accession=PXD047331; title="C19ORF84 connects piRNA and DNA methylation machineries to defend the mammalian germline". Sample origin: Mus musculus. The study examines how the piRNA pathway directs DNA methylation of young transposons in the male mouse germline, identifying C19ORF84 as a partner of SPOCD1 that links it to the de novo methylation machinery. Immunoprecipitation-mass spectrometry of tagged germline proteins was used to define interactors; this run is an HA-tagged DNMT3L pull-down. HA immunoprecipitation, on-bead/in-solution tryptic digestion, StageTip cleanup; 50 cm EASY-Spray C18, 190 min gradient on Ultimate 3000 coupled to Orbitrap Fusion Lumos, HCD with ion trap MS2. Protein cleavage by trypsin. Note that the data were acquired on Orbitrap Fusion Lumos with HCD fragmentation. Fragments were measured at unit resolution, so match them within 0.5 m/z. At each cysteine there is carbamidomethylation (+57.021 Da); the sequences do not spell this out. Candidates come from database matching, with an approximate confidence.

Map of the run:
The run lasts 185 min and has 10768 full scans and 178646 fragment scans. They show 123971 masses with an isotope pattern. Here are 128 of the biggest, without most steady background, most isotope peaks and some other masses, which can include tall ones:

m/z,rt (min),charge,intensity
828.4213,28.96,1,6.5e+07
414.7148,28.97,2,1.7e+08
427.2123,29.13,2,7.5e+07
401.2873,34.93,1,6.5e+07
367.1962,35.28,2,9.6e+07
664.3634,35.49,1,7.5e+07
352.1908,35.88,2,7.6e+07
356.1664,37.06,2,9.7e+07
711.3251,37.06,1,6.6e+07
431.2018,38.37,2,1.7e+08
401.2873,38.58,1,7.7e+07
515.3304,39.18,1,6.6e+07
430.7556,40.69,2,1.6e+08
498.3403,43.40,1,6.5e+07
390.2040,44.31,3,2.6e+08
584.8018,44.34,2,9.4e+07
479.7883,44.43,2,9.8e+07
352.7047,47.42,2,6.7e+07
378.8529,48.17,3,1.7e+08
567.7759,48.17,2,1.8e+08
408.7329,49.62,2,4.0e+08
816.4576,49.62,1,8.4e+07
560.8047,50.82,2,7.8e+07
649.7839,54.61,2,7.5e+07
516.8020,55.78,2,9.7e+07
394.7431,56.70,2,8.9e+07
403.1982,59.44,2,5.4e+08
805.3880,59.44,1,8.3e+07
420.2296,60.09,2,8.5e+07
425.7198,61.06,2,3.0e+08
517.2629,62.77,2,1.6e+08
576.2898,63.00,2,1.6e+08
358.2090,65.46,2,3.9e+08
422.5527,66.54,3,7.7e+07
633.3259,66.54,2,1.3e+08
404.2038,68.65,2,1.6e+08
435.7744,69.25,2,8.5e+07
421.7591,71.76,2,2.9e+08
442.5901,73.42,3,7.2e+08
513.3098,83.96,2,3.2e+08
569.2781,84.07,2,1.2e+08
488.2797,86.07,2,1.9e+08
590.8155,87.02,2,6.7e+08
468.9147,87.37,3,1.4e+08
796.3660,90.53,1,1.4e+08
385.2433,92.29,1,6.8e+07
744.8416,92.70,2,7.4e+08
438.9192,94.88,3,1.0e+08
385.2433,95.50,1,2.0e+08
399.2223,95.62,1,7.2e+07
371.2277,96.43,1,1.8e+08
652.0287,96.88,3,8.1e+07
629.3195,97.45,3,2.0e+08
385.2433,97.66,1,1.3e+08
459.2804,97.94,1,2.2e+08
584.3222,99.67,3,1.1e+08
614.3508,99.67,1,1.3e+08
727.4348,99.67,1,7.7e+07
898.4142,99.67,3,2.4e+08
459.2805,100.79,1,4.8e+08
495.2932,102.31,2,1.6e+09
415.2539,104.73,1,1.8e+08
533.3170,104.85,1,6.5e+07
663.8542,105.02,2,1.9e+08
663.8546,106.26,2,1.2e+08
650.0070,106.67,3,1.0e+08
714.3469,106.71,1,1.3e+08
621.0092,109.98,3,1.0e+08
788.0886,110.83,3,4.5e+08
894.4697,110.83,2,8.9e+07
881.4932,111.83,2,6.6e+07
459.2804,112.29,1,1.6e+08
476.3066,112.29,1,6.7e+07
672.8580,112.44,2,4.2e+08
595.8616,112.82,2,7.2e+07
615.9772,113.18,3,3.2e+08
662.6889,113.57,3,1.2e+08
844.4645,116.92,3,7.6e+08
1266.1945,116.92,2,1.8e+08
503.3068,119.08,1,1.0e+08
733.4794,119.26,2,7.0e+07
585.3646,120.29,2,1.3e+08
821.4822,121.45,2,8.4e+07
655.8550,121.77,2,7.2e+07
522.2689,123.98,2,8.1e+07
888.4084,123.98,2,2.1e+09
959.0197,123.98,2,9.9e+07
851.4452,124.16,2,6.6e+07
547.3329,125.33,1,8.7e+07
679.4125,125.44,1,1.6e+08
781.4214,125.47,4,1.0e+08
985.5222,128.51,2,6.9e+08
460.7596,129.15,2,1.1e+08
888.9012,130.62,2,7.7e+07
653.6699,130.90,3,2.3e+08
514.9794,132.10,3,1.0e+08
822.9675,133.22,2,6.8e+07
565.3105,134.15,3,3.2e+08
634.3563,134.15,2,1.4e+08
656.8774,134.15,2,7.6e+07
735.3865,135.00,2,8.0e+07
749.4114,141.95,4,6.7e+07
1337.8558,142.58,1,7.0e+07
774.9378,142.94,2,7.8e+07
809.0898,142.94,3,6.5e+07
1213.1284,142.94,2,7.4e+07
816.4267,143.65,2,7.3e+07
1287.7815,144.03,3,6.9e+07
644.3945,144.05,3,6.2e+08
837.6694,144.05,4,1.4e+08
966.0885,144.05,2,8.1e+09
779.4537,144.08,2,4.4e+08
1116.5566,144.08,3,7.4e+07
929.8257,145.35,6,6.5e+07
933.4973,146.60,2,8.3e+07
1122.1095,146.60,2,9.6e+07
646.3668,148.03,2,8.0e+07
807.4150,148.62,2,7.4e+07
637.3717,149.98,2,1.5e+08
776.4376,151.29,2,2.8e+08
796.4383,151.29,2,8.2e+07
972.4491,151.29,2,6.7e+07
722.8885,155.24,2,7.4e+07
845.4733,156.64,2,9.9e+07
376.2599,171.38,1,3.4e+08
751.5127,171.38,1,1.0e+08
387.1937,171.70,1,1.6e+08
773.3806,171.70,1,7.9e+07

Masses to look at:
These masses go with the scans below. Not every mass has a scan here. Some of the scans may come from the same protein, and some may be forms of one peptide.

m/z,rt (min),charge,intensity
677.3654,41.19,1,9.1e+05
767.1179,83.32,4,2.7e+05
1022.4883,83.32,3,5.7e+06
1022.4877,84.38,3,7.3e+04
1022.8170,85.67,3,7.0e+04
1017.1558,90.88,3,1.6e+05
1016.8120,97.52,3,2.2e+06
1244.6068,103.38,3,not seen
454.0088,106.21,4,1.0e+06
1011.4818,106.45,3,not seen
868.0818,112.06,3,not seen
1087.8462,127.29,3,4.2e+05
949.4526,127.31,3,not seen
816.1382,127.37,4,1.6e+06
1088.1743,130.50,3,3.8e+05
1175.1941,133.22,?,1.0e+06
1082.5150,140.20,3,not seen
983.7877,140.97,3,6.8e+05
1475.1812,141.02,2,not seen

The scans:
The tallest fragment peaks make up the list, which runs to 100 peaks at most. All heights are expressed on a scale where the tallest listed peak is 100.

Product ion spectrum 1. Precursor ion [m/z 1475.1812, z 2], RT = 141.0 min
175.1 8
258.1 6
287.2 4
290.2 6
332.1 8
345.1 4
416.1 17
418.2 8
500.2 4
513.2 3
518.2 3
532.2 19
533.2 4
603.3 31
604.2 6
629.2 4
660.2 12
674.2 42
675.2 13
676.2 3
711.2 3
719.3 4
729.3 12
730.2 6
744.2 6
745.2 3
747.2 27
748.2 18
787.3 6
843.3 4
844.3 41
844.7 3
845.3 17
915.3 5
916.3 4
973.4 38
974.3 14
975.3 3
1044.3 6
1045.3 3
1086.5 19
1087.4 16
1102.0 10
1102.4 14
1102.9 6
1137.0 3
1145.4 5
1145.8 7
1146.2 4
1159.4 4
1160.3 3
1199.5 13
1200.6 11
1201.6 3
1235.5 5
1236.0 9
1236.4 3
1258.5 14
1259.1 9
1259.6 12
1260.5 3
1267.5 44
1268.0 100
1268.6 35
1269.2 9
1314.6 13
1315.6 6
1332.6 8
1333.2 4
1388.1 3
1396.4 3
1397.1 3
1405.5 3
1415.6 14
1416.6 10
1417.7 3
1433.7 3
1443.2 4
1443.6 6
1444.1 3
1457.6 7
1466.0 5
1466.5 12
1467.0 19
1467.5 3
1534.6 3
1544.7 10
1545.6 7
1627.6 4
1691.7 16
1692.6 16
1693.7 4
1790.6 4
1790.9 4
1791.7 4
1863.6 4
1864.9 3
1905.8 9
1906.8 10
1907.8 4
Likeliest peptide: ASQEPFSPAEDVM[Oxidation]ETDLLEGLAANQDR, 0.99
Marked peaks: 1268.0 (y23^2); 674.2 (y6); 844.3 (y8 or b8); 973.4 (y9); 603.3 (y5); 747.2 (b7); 532.2 (y4); 1086.5 (y10); 416.1 (b4); 1692.6 (y15 13C); 1691.7 (y15); 1087.4 (y10 13C); 974.3 (y9 13C); 1258.5 (b12); 1102.4 (y20^2); 1415.6 (y13); 1199.5 (y11); 1314.6 (y12); 675.2 (y6 13C); 729.3 (b7-18); 660.2 (b6); 1200.6 (y11 13C); 1906.8 (y17 13C); 1416.6 (y13 13C); 1544.7 (y14); 1905.8 (y17); 1332.6 (y24^2); 418.2 (y3); 175.1 (y1); 1545.6 (y14 13C); 1315.6 (y12 13C); 787.3 (y7); 1044.3 (b10); 290.2 (y2); 604.2 (y5 13C); 1145.4 (y21^2); 915.3 (b9); 1159.4 (b11); 287.2 (b3); 533.2 (y4 13C); 719.3 (a7); 1790.9 (y16); 916.3 (b9 13C); 1045.3 (b10 13C); 513.2 (b5); 1405.5 (b13); 1534.6 (b14); 1160.3 (b11 13C)

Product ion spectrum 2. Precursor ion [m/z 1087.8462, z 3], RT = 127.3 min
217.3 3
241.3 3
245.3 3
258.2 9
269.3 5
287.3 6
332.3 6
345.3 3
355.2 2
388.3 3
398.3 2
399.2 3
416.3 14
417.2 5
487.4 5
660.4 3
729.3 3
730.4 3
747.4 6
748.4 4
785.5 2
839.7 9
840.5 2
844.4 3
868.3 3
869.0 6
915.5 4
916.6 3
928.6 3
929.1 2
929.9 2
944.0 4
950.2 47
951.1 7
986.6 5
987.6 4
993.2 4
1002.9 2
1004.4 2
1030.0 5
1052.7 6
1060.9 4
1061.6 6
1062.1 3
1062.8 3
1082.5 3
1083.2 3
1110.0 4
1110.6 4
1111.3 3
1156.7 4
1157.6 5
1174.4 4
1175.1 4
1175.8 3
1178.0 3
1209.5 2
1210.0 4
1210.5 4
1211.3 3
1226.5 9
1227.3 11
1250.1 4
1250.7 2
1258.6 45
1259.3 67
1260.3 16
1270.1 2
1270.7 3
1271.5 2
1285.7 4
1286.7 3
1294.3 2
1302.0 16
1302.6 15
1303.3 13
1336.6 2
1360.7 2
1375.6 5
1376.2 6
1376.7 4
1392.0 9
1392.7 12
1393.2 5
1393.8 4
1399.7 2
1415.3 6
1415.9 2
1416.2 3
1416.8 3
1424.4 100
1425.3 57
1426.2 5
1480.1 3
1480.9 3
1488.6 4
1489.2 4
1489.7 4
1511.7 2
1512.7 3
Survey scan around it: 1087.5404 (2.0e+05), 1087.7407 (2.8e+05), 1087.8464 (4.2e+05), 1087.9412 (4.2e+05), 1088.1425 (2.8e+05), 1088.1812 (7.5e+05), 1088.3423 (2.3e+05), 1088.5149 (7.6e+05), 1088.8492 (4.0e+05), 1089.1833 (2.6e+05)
Relative to scan 1, this peptide measures about 312.17 Da heavier. Shared peaks include that scan's b3, b4, b6 and b7. Moved by the same mass: that scan's y1 to 487.4 (y4 here), y6 to 986.6 (y9 here), y9 to 1285.7 (y12 here), y11 to 1511.7 (y14 here).
Likeliest peptide: ASQEPFSPAEDVM[Oxidation]ETDLLEGLAANQDRPSK, 0.99
Marked peaks: 1258.6 (b12 or y23^2); 1302.0 (y24^2); 416.3 (b4); 747.4 (b7); 287.3 (b3); 487.4 (y4); 417.2 (b4 13C); 986.6 (y9); 1156.7 (y11); 748.4 (b7 13C); 1285.7 (y12); 1286.7 (y12 13C); 399.2 (b4-17); 660.4 (b6); 929.1 (y17^2); 398.3 (b4-18); 1511.7 (y14)

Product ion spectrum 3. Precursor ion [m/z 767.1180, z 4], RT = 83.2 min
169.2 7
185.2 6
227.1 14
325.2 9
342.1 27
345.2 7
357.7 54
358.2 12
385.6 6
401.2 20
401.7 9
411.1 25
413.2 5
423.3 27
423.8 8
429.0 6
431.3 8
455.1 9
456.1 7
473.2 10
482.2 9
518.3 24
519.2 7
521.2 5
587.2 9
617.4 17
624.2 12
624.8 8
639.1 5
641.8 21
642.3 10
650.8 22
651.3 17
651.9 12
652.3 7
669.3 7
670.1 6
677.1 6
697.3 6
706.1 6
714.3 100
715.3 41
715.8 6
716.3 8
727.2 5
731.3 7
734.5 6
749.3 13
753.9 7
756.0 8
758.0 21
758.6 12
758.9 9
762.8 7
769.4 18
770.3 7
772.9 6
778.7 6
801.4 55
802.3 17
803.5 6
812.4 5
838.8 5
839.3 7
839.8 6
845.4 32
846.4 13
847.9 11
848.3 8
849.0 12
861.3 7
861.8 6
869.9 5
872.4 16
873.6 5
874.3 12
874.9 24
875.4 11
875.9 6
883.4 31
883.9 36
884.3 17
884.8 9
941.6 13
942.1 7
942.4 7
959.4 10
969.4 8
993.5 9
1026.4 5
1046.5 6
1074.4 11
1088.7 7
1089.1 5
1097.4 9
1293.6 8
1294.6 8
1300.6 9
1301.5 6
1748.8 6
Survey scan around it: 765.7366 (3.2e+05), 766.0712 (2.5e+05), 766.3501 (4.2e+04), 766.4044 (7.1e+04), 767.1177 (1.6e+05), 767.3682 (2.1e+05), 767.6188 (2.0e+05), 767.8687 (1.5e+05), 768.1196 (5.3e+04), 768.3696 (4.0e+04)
Likeliest peptide: QSEQPVKPVGPVM[Oxidation]DDAAPEDSASPVSQQR, 0.99
Marked peaks: 714.3 (y6); 801.4 (y7); 357.7 (y6^2); 715.3 (y6 13C); 883.9 (b17^2); 518.3 (y4); 650.8 (y12^2); 401.2 (y7^2); 769.4 (a7); 651.3 (b6-18); 802.3 (y7 13C); 617.4 (y5); 872.4 (y8); 874.3 (b17-18^2); 847.9 (b16^2); 1074.4 (y10); 959.4 (y9); 473.2 (b4); 993.5 (b9); 1300.6 (y12); 455.1 (b4-18); 1097.4 (b21^2); 431.3 (y3); 345.2 (b3); 669.3 (b6); 519.2 (y4 13C); 1301.5 (y12 13C); 1748.8 (b17-17); 413.2 (y3-18); 812.4 (b15^2)

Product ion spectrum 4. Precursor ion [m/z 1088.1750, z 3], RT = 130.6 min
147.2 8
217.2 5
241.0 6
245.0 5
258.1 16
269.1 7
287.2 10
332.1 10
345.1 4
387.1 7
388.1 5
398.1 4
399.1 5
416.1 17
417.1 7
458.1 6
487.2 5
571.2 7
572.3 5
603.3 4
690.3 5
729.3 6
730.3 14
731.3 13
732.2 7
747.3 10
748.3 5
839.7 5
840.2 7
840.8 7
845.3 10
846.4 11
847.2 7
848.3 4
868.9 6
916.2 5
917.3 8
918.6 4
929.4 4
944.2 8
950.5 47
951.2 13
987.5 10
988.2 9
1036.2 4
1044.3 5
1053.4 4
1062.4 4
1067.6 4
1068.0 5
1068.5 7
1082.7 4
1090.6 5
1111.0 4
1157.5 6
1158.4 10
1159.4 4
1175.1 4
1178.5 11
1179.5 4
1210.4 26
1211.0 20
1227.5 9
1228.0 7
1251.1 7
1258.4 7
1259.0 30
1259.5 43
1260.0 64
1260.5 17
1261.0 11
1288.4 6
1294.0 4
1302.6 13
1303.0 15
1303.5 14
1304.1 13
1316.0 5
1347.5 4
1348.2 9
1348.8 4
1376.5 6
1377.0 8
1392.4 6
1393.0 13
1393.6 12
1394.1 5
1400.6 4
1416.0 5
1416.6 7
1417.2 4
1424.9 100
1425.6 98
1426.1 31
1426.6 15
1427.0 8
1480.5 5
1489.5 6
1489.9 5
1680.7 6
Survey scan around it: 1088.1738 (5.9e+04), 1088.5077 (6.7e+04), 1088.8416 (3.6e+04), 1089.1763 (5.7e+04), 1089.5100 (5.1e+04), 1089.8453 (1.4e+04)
Likeliest peptide: ASQEPFSPAEDVM[Oxidation]ETDLLEGLAAN[Deamidated]QDRPSK, 0.40; ASQEPFSPAEDVM[Oxidation]ETDLLEGLAANQ[Deamidated]DRPSK, 0.35
The peaks do not settle the modification site.
Marked peaks (best match): 1259.0 (y23^2); 1210.4 (y22^2); 416.1 (b4); 730.3 (y6); 1302.6 (y24^2); 845.3 (y7); 747.3 (b7); 287.2 (b3); 987.5 (y9); 147.2 (y1); 269.1 (b3-18); 1157.5 (y11); 729.3 (b7-18); 217.2 (y2-17); 487.2 (y4); 399.1 (b4-17); 748.3 (b7 13C); 929.4 (y17^2); 398.1 (b4-18)

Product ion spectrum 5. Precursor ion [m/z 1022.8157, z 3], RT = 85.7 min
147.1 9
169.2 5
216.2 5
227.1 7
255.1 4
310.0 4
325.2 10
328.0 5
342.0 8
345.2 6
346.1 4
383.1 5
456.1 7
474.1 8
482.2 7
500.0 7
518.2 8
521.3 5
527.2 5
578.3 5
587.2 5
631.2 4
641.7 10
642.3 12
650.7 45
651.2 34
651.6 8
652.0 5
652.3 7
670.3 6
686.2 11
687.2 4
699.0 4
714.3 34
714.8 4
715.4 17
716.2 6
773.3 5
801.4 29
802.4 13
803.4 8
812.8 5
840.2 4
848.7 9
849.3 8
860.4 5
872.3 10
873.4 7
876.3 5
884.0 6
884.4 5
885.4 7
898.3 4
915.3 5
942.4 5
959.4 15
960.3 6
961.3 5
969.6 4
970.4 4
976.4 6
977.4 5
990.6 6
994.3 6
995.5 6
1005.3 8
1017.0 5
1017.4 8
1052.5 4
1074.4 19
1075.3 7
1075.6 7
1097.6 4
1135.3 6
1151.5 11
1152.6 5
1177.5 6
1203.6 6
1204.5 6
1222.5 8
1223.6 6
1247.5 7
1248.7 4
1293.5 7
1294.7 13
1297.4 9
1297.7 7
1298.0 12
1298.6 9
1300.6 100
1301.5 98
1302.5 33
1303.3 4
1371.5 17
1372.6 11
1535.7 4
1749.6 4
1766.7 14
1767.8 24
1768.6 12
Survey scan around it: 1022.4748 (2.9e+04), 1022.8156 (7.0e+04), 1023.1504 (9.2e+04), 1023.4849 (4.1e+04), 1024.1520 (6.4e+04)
Against scan 3, this peptide measures about 0.98 Da heavier. The peaks in common include scan 3's y4, y6, y7, y8, y9, y10, y12 and y12^2.
Likeliest peptide: Q[Deamidated]SEQPVKPVGPVM[Oxidation]DDAAPEDSASPVSQQR, 0.75; QSEQ[Deamidated]PVKPVGPVM[Oxidation]DDAAPEDSASPVSQQR, 0.20
The peaks do not settle the modification site.
Marked peaks (best match): 1300.6 (y12); 1301.5 (y12 13C); 650.7 (y12^2); 714.3 (y6); 801.4 (y7); 1074.4 (y10); 1371.5 (y13); 959.4 (y9); 1766.7 (b17); 802.4 (y7 13C); 1372.6 (y13 13C); 686.2 (y13^2); 872.3 (y8); 848.7 (b16^2); 1297.4 (y25^2); 518.2 (y4); 474.1 (b4); 456.1 (b4-18); 1247.5 (b12); 873.4 (y8 13C); 1075.3 (y10 13C); 994.3 (b9); 976.4 (b9-18); 960.3 (y9 13C); 670.3 (b6); 884.0 (b17^2); 812.8 (b15^2); 328.0 (b3-18); 942.4 (y9-17)

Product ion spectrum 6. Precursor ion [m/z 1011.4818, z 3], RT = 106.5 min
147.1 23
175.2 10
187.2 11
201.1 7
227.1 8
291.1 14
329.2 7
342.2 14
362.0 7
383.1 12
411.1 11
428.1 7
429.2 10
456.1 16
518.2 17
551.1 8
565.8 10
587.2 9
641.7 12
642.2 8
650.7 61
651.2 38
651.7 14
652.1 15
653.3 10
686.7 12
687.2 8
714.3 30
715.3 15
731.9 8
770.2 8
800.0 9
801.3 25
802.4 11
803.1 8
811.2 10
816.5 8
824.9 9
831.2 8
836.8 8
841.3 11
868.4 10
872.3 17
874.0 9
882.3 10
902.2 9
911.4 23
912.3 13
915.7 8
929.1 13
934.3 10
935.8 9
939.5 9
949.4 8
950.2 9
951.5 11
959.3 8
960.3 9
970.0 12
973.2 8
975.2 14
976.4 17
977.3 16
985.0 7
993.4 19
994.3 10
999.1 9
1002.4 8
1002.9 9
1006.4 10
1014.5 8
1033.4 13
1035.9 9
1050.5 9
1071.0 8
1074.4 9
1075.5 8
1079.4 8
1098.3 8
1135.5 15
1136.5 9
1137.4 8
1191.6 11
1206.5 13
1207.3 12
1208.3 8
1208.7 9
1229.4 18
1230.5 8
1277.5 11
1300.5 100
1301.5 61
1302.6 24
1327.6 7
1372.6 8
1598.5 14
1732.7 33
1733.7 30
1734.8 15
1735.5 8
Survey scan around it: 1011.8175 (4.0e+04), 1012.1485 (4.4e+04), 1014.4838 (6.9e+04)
Relative to scan 3, the neutral mass is about 33.02 Da lighter. The peaks in common include that scan's y4, y6, y7, y8, y9, y10, y12 and y12^2. Moved by the same mass, divided by the ion's charge: that scan's b16^2 to 831.2.
Likeliest peptide: [Gln->pyro-Glu]-QSEQPVKPVGPVMDDAAPEDSASPVSQQR, 0.99
Marked peaks: 1300.5 (y12); 650.7 (y12^2); 1732.7 (b17); 714.3 (y6); 1733.7 (b17 13C); 801.3 (y7); 1229.4 (b12); 872.3 (y8); 976.4 (b9); 518.2 (y4); 456.1 (b4); 715.3 (y6 13C); 1033.4 (b10); 802.4 (y7 13C); 565.8 (b11^2); 1074.4 (y10); 1208.7 (b24^2); 915.7 (b18^2); 1230.5 (b12 13C); 959.3 (y9); 836.8 (y16^2); 831.2 (b16^2); 770.2 (y15-18^2); 428.1 (a4)

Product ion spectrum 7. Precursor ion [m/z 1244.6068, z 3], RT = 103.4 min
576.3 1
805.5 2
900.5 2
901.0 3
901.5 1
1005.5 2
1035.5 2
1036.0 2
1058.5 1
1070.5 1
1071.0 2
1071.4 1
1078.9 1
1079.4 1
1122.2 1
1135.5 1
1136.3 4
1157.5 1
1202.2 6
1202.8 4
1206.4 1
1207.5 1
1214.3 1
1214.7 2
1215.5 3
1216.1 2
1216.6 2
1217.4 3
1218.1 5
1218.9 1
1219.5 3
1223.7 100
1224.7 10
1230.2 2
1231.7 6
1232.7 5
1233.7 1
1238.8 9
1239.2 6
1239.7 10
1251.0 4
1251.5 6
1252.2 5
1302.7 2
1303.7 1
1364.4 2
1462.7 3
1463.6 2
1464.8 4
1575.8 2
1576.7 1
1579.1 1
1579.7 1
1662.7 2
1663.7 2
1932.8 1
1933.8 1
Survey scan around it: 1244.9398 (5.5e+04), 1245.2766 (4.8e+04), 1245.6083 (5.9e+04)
Likeliest peptide: M[Oxidation]LM[Oxidation]DRPTQSNIGIQTVDHSLCAPETVSAATQTVK, 0.90
Marked peaks: 1238.8 (precursor-18^3); 1231.7 (y12); 1251.5 (b22^2); 1232.7 (y12 13C); 1215.5 (b21^2); 1462.7 (y14); 1302.7 (y13); 1463.6 (y14 13C); 1303.7 (y13 13C)

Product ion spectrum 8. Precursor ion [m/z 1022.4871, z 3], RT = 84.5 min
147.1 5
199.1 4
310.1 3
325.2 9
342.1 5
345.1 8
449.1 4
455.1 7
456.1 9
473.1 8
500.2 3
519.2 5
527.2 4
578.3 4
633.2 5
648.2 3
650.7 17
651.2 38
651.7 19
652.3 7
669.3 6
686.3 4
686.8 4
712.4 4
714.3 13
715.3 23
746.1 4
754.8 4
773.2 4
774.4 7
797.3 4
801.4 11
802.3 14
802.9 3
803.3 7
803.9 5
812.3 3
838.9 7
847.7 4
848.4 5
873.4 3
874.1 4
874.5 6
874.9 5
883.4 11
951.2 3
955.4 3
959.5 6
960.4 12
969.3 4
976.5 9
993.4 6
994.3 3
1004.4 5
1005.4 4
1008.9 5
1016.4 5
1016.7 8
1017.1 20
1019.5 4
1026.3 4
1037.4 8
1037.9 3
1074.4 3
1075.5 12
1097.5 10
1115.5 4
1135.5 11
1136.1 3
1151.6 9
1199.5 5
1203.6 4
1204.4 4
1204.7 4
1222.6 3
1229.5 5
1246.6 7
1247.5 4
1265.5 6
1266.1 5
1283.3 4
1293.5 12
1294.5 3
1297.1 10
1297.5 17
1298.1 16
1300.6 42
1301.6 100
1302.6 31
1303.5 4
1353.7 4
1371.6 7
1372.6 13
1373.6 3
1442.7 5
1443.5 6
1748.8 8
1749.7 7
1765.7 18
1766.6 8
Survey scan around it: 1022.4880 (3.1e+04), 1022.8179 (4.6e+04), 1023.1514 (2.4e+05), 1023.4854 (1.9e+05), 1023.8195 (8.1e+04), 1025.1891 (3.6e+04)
The same neutral mass as scan 3, in a different charge state. The peaks in common include scan 3's b9, b21^2, y6, y7, y9, y10, y12 and y12^2.
Likeliest peptide: QSEQPVKPVGPVM[Oxidation]DDAAPEDSASPVSQQR, 0.99
Marked peaks: 1300.6 (y12); 1765.7 (b17); 1297.5 (y25^2); 650.7 (y12^2); 714.3 (y6); 883.4 (b17^2); 801.4 (y7); 1135.5 (y22^2); 1097.5 (b21^2); 456.1 (b4-17); 976.5 (b9-17); 1748.8 (b17-17); 1766.6 (b17 13C); 473.1 (b4); 345.1 (b3); 1246.6 (b12); 455.1 (b4-18); 1749.7 (b17-17 13C); 1371.6 (y13); 669.3 (b6); 993.4 (b9); 959.5 (y9); 1443.5 (y14 13C); 1442.7 (y14); 1203.6 (y11); 797.3 (b7); 1247.5 (b12 13C); 994.3 (b9 13C); 500.2 (y4-18); 1074.4 (y10)

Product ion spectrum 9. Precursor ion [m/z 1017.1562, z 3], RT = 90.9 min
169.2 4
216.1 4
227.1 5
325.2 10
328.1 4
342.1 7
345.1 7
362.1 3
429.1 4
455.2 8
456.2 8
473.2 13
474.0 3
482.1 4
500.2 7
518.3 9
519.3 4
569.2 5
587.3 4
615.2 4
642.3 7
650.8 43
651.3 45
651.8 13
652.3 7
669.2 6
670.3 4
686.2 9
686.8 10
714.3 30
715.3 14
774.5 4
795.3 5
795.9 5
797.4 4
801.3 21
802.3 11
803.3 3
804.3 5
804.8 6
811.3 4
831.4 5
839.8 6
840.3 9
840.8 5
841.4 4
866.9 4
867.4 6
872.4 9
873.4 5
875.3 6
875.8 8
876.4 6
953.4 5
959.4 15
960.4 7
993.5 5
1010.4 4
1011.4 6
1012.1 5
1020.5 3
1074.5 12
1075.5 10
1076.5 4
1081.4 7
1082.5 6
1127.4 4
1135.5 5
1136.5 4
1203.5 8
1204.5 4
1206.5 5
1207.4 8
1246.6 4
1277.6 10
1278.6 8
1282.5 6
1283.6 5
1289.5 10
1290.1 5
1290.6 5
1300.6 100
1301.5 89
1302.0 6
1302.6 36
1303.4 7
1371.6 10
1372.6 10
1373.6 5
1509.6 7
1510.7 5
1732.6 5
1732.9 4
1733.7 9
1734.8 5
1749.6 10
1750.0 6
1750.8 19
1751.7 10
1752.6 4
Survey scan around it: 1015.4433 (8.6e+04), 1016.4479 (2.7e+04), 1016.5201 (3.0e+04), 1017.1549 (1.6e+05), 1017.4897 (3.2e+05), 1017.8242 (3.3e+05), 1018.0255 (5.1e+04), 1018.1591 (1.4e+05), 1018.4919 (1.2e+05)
Relative to scan 8, this peptide measures about 15.99 Da lighter. Shared peaks include that scan's y6, y7, y9, y10, y11, y12, y12^2 and y13. Shifted by that mass, divided by the ion's charge: scan 8's b17^2 to 875.3, y25^2 to 1289.5.
Likeliest peptide: QSEQPVKPVGPVMDDAAPEDSASPVSQQR, 0.99
Marked peaks: 1300.6 (y12); 1301.5 (y12 13C); 650.8 (y12^2); 714.3 (y6); 801.3 (y7); 959.4 (y9); 715.3 (y6 13C); 473.2 (b4); 1074.5 (y10); 802.3 (y7 13C); 1371.6 (y13); 1372.6 (y13 13C); 686.8 (y13^2); 1075.5 (y10 13C); 1289.5 (y25^2); 840.3 (b16^2); 872.4 (y8); 518.3 (y4); 455.2 (b4-18); 1203.5 (y11); 960.4 (y9 13C); 345.1 (b3); 500.2 (y4-18); 1282.5 (y12-18); 875.3 (b17^2); 669.2 (b6); 993.5 (b9); 804.3 (b15^2); 873.4 (y8 13C); 328.1 (b3-17); 1204.5 (y11 13C); 519.3 (y4 13C); 797.4 (b7); 1246.6 (b12); 474.0 (b4 13C)

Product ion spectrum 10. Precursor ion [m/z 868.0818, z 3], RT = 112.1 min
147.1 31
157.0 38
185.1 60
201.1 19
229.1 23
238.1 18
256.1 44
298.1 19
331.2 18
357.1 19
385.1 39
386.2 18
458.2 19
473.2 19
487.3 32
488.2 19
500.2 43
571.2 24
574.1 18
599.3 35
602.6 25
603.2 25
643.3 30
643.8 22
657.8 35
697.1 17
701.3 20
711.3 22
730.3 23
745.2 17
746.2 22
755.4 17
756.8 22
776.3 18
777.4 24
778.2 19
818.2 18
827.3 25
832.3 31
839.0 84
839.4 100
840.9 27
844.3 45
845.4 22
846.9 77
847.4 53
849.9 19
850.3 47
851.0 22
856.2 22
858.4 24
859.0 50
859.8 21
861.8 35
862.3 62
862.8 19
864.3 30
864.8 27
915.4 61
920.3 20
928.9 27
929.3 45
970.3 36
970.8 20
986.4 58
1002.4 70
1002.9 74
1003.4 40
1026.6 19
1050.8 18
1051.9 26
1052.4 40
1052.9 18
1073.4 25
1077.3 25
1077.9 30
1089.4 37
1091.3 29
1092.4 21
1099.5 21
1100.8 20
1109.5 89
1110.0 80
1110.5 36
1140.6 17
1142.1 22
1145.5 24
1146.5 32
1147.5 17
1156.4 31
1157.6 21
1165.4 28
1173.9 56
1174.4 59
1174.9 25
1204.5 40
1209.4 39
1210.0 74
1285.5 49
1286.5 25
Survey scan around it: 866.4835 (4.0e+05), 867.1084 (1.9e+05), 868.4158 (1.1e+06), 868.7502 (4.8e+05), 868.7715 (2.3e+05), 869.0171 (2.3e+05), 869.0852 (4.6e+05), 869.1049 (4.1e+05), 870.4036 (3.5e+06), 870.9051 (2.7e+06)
Against scan 2, the neutral mass is about 659.29 Da lighter. Recurring here: scan 2's y4, y9, y11, y12 and y17^2.
Likeliest peptide: SPAEDVM[Oxidation]ETDLLEGLAANQDRPSK, 0.99
Marked peaks: 1109.5 (y20^2); 1210.0 (y22^2); 1002.9 (y18^2); 862.3 (precursor-18^3); 915.4 (y8); 185.1 (b2); 1174.4 (y21^2); 986.4 (y9); 1285.5 (y12); 929.3 (y17^2); 844.3 (y7 or b16^2); 256.1 (b3); 500.2 (b5); 1204.5 (b11); 1052.4 (y19^2); 385.1 (b4); 157.0 (a2); 599.3 (b6); 487.3 (y4); 147.1 (y1); 1156.4 (y11); 864.3 (y16^2); 643.3 (y12^2); 1091.3 (b10); 1286.5 (y12 13C); 827.3 (y7-17); 1073.4 (b10-18); 730.3 (y6); 746.2 (b7); 756.8 (y14^2); 1157.6 (y11 13C); 1092.4 (b10 13C); 1099.5 (y10); 357.1 (a4); 458.2 (y8^2); 238.1 (b3-18); 331.2 (y3)

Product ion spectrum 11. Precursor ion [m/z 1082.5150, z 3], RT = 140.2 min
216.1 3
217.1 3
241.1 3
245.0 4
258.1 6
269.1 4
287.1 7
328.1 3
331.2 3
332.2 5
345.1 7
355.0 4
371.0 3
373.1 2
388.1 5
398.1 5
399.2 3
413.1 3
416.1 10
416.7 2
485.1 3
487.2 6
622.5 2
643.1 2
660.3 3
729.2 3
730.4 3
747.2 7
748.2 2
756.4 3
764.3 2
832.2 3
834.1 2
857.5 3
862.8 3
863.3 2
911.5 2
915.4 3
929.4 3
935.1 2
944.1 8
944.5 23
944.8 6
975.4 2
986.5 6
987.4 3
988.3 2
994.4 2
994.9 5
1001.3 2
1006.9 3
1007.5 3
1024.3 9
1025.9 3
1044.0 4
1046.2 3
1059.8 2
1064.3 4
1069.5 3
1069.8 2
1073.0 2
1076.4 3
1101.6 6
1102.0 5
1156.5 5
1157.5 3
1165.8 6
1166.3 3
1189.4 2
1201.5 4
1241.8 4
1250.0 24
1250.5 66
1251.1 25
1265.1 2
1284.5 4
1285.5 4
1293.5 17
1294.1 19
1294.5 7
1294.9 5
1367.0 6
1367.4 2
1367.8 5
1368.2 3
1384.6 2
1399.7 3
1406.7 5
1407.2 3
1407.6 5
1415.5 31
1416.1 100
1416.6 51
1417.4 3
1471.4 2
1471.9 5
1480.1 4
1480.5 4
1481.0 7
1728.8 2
Against scan 2, this peptide measures about 15.99 Da lighter. Shared peaks include that scan's b3, b4, b6, b7, y4, y9, y11 and y12. Shifted by that mass, divided by the ion's charge: scan 2's y24^2 to 1294.1.
Likeliest peptide: ASQEPFSPAEDVMETDLLEGLAANQDRPSK, 0.99
Marked peaks: 1416.1 (y26^2); 1250.5 (y23^2); 944.5 (y26^3); 1294.1 (y24^2); 416.1 (b4); 1024.3 (y28-17^3 or y28-18^3); 287.1 (b3); 747.2 (b7); 487.2 (y4); 1101.6 (y20^2); 986.5 (y9); 1156.5 (y11); 398.1 (b4-18); 1285.5 (y12); 269.1 (b3-18); 1044.0 (y19^2); 1480.1 (y27^2); 1157.5 (y11 13C); 987.4 (y9 13C); 331.2 (y3); 216.1 (y2-18); 660.3 (b6); 748.2 (b7 13C); 994.4 (y18^2)

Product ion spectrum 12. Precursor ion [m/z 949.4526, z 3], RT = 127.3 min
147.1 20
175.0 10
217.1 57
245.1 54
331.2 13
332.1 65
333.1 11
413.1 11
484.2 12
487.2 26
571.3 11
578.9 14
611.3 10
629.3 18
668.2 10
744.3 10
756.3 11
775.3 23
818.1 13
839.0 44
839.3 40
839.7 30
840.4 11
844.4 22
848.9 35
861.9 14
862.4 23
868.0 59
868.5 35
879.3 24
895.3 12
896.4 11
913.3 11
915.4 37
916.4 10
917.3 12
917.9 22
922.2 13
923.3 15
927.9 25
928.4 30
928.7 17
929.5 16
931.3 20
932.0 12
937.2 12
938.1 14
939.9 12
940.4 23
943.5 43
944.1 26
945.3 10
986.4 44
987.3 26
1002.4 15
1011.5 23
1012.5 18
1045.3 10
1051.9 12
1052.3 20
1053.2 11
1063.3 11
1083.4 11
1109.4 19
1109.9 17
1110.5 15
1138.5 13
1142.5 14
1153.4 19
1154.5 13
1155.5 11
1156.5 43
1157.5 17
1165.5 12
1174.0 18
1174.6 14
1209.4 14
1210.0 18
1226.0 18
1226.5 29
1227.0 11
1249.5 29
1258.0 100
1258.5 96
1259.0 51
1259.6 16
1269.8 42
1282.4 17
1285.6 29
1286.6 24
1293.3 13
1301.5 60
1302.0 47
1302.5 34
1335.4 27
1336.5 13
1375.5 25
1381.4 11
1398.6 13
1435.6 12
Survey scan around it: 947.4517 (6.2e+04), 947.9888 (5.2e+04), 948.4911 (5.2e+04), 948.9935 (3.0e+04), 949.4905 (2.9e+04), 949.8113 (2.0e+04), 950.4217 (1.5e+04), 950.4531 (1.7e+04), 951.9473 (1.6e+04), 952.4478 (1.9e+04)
Compared with scan 10, the neutral mass is about 244.11 Da heavier. The peaks in common include that scan's y8, y9, y11, y12, y19^2, y20^2, y21^2 and y22^2. Shifted by that mass: that scan's b4 to 629.3 (b6 here), b5 to 744.3 (b7 here), b10 to 1335.4 (b12 here).
Likeliest peptide: PFSPAEDVM[Oxidation]ETDLLEGLAANQDRPSK, 0.99
Marked peaks: 1258.0 (y23^2); 332.1 (b3); 1301.5 (y24^2); 868.0 (y24^3); 217.1 (a2); 245.1 (b2); 986.4 (y9); 839.0 (y23^3); 943.5 (precursor-18^3); 1156.5 (y11); 915.4 (y8); 1285.6 (y12); 1335.4 (b12); 987.3 (y9 13C); 487.2 (y4); 1286.6 (y12 13C); 844.4 (y7); 147.1 (y1); 931.3 (b17^2); 1109.4 (y20^2); 1174.0 (y21^2); 629.3 (b6); 1210.0 (y22^2); 1157.5 (y11 13C); 1002.4 (y18^2 or b19^2); 578.9 (y11^2); 1398.6 (y13); 1336.5 (b12 13C); 331.2 (y3); 1138.5 (y11-18); 1051.9 (y19^2); 756.3 (y14^2); 916.4 (y8 13C); 744.3 (b7)

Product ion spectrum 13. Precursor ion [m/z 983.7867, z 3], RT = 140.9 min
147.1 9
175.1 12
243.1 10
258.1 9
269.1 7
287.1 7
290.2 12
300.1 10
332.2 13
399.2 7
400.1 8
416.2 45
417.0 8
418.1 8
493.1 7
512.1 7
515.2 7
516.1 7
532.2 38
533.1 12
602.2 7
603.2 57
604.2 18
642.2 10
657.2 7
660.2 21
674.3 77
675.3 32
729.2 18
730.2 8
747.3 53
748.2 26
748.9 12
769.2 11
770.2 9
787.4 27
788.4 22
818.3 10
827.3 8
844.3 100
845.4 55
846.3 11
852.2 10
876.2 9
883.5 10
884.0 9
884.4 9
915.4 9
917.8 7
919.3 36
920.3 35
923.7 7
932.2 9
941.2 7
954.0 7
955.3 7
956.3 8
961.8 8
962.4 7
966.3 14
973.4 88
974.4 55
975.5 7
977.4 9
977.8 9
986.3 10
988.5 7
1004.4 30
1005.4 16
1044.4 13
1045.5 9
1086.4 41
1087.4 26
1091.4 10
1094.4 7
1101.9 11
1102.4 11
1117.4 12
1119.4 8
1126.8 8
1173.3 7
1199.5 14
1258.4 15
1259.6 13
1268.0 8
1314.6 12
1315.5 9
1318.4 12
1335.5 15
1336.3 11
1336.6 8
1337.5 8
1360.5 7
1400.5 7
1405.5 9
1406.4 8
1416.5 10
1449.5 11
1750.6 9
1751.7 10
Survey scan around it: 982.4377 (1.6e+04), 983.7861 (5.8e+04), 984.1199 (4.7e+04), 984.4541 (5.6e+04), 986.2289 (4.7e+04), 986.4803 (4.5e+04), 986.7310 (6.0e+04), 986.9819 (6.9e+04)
The same neutral mass as scan 1, in a different charge state and at about the same time. Shared peaks include scan 1's y6, y7, y9, y10, y11, y12, y20^2 and y23^2.
Likeliest peptide: ASQEPFSPAEDVM[Oxidation]ETDLLEGLAANQDR, 0.99
Marked peaks: 844.3 (y8 or b8); 973.4 (y9); 674.3 (y6); 603.2 (y5); 974.4 (y9 13C); 747.3 (b7); 416.2 (b4); 1086.4 (y10); 532.2 (y4); 675.3 (y6 13C); 787.4 (y7); 748.2 (b7 13C); 1087.4 (y10 13C); 660.2 (b6); 604.2 (y5 13C); 729.2 (b7-18); 1258.4 (b12); 1199.5 (y11); 1259.6 (b12 13C); 1044.4 (b10); 1314.6 (y12); 533.1 (y4 13C); 175.1 (y1); 290.2 (y2); 1102.4 (y20^2); 818.3 (b15^2); 1751.7 (b16 13C); 642.2 (b6-18); 1045.5 (b10 13C); 1315.5 (y12 13C); 1750.6 (b16); 915.4 (b9); 977.8 (precursor-18^3); 932.2 (b17^2); 876.2 (b16^2); 1405.5 (b13); 1268.0 (y23^2); 400.1 (y3-18); 1406.4 (b13 13C); 417.0 (b4 13C); 730.2 (b7-18 13C); 956.3 (y9-17); 287.1 (b3); 269.1 (b3-18); 399.2 (b4-17); 515.2 (y4-17); 657.2 (y6-17); 955.3 (y9-18)

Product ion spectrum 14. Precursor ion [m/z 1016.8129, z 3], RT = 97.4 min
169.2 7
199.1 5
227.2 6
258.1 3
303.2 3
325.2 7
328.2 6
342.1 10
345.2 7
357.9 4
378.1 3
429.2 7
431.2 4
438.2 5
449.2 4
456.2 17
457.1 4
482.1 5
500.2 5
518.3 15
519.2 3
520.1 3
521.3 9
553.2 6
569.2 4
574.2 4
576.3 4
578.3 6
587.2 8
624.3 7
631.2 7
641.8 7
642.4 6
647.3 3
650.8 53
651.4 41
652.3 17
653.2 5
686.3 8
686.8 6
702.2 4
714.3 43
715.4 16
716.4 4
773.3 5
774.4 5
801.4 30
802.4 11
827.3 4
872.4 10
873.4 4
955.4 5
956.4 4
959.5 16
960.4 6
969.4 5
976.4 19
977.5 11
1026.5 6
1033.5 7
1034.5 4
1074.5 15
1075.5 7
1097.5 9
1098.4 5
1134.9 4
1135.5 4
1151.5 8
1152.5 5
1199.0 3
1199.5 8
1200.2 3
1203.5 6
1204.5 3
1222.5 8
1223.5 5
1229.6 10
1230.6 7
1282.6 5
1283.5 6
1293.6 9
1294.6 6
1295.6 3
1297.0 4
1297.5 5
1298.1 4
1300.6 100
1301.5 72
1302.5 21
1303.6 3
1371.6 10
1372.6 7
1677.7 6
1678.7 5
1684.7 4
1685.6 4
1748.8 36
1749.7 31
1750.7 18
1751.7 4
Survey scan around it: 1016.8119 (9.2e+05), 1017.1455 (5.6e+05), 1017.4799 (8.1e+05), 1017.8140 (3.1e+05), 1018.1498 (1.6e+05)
Relative to scan 6, this peptide measures about 15.99 Da heavier. The peaks in common include scan 6's y4, y6, y7, y8, y9, y10, y12 and y12^2. Shifted by that mass: scan 6's b17 to 1748.8.
Likeliest peptide: [Gln->pyro-Glu]-QSEQPVKPVGPVM[Oxidation]DDAAPEDSASPVSQQR, 0.99
Marked peaks: 1300.6 (y12); 1301.5 (y12 13C); 650.8 (y12^2); 714.3 (y6); 1748.8 (b17); 1749.7 (b17 13C); 801.4 (y7); 976.4 (b9); 456.2 (b4); 959.5 (y9); 715.4 (y6 13C); 1074.5 (y10); 518.3 (y4); 802.4 (y7 13C); 977.5 (b9 13C); 1371.6 (y13); 872.4 (y8); 1229.6 (b12); 686.3 (y13^2); 1033.5 (b10); 1230.6 (b12 13C); 1075.5 (y10 13C); 624.3 (a6); 1372.6 (y13 13C); 960.4 (y9 13C); 553.2 (b5); 1203.5 (y11); 328.2 (b3); 1283.5 (y12-17); 1677.7 (b16); 1678.7 (b16 13C); 1282.6 (y12-18); 199.1 (b2); 438.2 (b4-18); 500.2 (y4-18); 1134.9 (y22^2); 431.2 (y3); 873.4 (y8 13C); 1034.5 (b10 13C); 457.1 (b4 13C); 1199.0 (y23^2); 303.2 (y2); 519.2 (y4 13C); 1204.5 (y11 13C)

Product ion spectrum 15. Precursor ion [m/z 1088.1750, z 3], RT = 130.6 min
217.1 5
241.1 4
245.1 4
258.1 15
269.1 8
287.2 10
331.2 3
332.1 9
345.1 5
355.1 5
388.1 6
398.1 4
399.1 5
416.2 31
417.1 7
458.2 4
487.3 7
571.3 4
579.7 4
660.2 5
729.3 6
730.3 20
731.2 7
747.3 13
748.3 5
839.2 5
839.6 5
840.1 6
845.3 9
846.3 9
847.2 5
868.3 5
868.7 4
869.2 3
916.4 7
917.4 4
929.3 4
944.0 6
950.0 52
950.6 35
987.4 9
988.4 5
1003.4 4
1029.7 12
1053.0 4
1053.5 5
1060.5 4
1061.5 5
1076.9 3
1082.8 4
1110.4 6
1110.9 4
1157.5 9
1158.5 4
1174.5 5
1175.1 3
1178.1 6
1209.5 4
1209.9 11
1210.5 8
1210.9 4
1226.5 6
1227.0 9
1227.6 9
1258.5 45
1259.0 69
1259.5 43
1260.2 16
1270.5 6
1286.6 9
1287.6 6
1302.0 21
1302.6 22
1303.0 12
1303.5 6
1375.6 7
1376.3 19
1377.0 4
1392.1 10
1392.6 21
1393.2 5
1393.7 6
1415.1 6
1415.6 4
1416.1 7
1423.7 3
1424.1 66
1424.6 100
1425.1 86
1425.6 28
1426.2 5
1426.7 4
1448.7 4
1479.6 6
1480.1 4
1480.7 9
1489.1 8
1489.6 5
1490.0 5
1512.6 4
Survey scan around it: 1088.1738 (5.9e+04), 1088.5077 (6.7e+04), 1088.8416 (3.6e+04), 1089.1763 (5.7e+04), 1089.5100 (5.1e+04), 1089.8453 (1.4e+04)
Compared with scan 2, the neutral mass is about 0.99 Da heavier. The peaks in common include scan 2's b3, b4, b6, b7 and y4.
Likeliest peptide: ASQEPFSPAEDVM[Oxidation]ETDLLEGLAAN[Deamidated]QDRPSK, 0.55; ASQEPFSPAEDVM[Oxidation]ETDLLEGLAANQ[Deamidated]DRPSK, 0.35
The peaks do not settle the modification site.
Marked peaks (best match): 1424.6 (y26^2); 1259.0 (y23^2); 950.0 (y26^3); 416.2 (b4); 1302.6 (y24^2); 730.3 (y6); 747.3 (b7); 1029.7 (y28-18^3 or y28-17^3); 1209.9 (y22^2 or b23^2); 287.2 (b3); 987.4 (y9); 1157.5 (y11); 845.3 (y7); 1286.6 (y12); 269.1 (b3-18); 1489.1 (y27^2); 916.4 (y8); 487.3 (y4); 1375.6 (y25^2); 731.2 (y6 13C); 417.1 (b4 13C); 388.1 (a4); 1287.6 (y12 13C); 729.3 (b7-18); 660.2 (b6); 988.4 (y9 13C); 399.1 (b4-17); 217.1 (y2-17); 748.3 (b7 13C); 1053.5 (b19^2); 398.1 (b4-18); 917.4 (y8 13C); 1512.6 (y14); 1158.5 (y11 13C); 331.2 (y3)

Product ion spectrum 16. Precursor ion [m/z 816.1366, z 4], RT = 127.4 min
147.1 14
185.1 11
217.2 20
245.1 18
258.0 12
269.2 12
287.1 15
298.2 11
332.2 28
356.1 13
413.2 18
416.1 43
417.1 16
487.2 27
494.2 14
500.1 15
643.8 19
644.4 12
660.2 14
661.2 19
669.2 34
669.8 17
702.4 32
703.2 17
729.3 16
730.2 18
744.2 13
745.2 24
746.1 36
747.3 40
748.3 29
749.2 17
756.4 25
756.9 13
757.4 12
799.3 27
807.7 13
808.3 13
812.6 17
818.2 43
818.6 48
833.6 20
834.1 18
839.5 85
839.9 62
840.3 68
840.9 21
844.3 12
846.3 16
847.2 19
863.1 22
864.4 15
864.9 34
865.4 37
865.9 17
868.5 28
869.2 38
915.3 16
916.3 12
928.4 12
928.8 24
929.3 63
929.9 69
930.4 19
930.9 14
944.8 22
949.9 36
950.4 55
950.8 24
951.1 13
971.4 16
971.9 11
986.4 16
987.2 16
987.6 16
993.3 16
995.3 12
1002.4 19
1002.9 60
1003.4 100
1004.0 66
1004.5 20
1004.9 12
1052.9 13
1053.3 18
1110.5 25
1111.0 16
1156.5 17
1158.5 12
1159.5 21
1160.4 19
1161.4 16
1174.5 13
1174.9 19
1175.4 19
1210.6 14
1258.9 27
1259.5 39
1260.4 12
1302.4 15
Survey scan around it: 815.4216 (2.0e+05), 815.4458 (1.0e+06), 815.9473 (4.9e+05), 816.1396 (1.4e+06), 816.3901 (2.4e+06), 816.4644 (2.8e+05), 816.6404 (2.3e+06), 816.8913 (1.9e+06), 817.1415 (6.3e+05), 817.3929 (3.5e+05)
The same neutral mass as scan 2, in a different charge state and at about the same time. Recurring here: that scan's b3, b4, b6, b7, y4, y9, y11 and y17^2.
Likeliest peptide: ASQEPFSPAEDVM[Oxidation]ETDLLEGLAANQDRPSK, 0.99
Marked peaks: 929.3 (y17^2); 1002.9 (y18^2); 818.6 (b15^2); 416.1 (b4); 747.3 (b7); 864.9 (y16^2); 487.2 (y4); 1159.5 (b11); 1160.4 (b11 13C); 730.2 (y6 or b7-17); 1156.5 (y11); 915.3 (b9 or y8); 729.3 (b7-18); 417.1 (b4 13C); 986.4 (y9); 287.1 (b3); 147.1 (y1); 660.2 (b6); 1174.5 (y21^2 or b22^2); 269.2 (b3-18); 844.3 (b8 or y7)

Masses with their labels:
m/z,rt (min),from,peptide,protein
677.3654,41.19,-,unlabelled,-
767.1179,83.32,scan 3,QSEQPVKPVGPVM[Oxidation]DDAAPEDSASPVSQQR,Tp53bp1
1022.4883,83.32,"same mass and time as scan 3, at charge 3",QSEQPVKPVGPVM[Oxidation]DDAAPEDSASPVSQQR,Tp53bp1
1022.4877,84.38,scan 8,QSEQPVKPVGPVM[Oxidation]DDAAPEDSASPVSQQR,Tp53bp1
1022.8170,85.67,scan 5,Q[Deamidated]SEQPVKPVGPVM[Oxidation]DDAAPEDSASPVSQQR (site uncertain),Tp53bp1
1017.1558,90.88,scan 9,QSEQPVKPVGPVMDDAAPEDSASPVSQQR,Tp53bp1
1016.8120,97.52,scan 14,[Gln->pyro-Glu]-QSEQPVKPVGPVM[Oxidation]DDAAPEDSASPVSQQR,Tp53bp1
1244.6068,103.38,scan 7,M[Oxidation]LM[Oxidation]DRPTQSNIGIQTVDHSLCAPETVSAATQTVK,Tp53bp1
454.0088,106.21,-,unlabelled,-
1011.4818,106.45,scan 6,[Gln->pyro-Glu]-QSEQPVKPVGPVMDDAAPEDSASPVSQQR,Tp53bp1
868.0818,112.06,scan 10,SPAEDVM[Oxidation]ETDLLEGLAANQDRPSK,Tp53bp1
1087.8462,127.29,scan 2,ASQEPFSPAEDVM[Oxidation]ETDLLEGLAANQDRPSK,Tp53bp1
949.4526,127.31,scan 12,PFSPAEDVM[Oxidation]ETDLLEGLAANQDRPSK,Tp53bp1
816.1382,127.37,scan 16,ASQEPFSPAEDVM[Oxidation]ETDLLEGLAANQDRPSK,Tp53bp1
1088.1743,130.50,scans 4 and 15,ASQEPFSPAEDVM[Oxidation]ETDLLEGLAAN[Deamidated]QDRPSK (site uncertain),Tp53bp1
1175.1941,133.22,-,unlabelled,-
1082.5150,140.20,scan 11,ASQEPFSPAEDVMETDLLEGLAANQDRPSK,Tp53bp1
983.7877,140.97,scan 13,ASQEPFSPAEDVM[Oxidation]ETDLLEGLAANQDR,Tp53bp1
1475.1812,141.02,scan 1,ASQEPFSPAEDVM[Oxidation]ETDLLEGLAANQDR,Tp53bp1

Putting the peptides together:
- Scans 1, 2, 3, 5, 6, 7, 8, 9, 10, 11, 12, 13, 14, 15 and 16: 6 peptides of TP53-binding protein 1 (Tp53bp1, P70399). These scans cover residues 1074-1102 and 1109-1172 of its 1969 residues. Scan 4 may belong here too.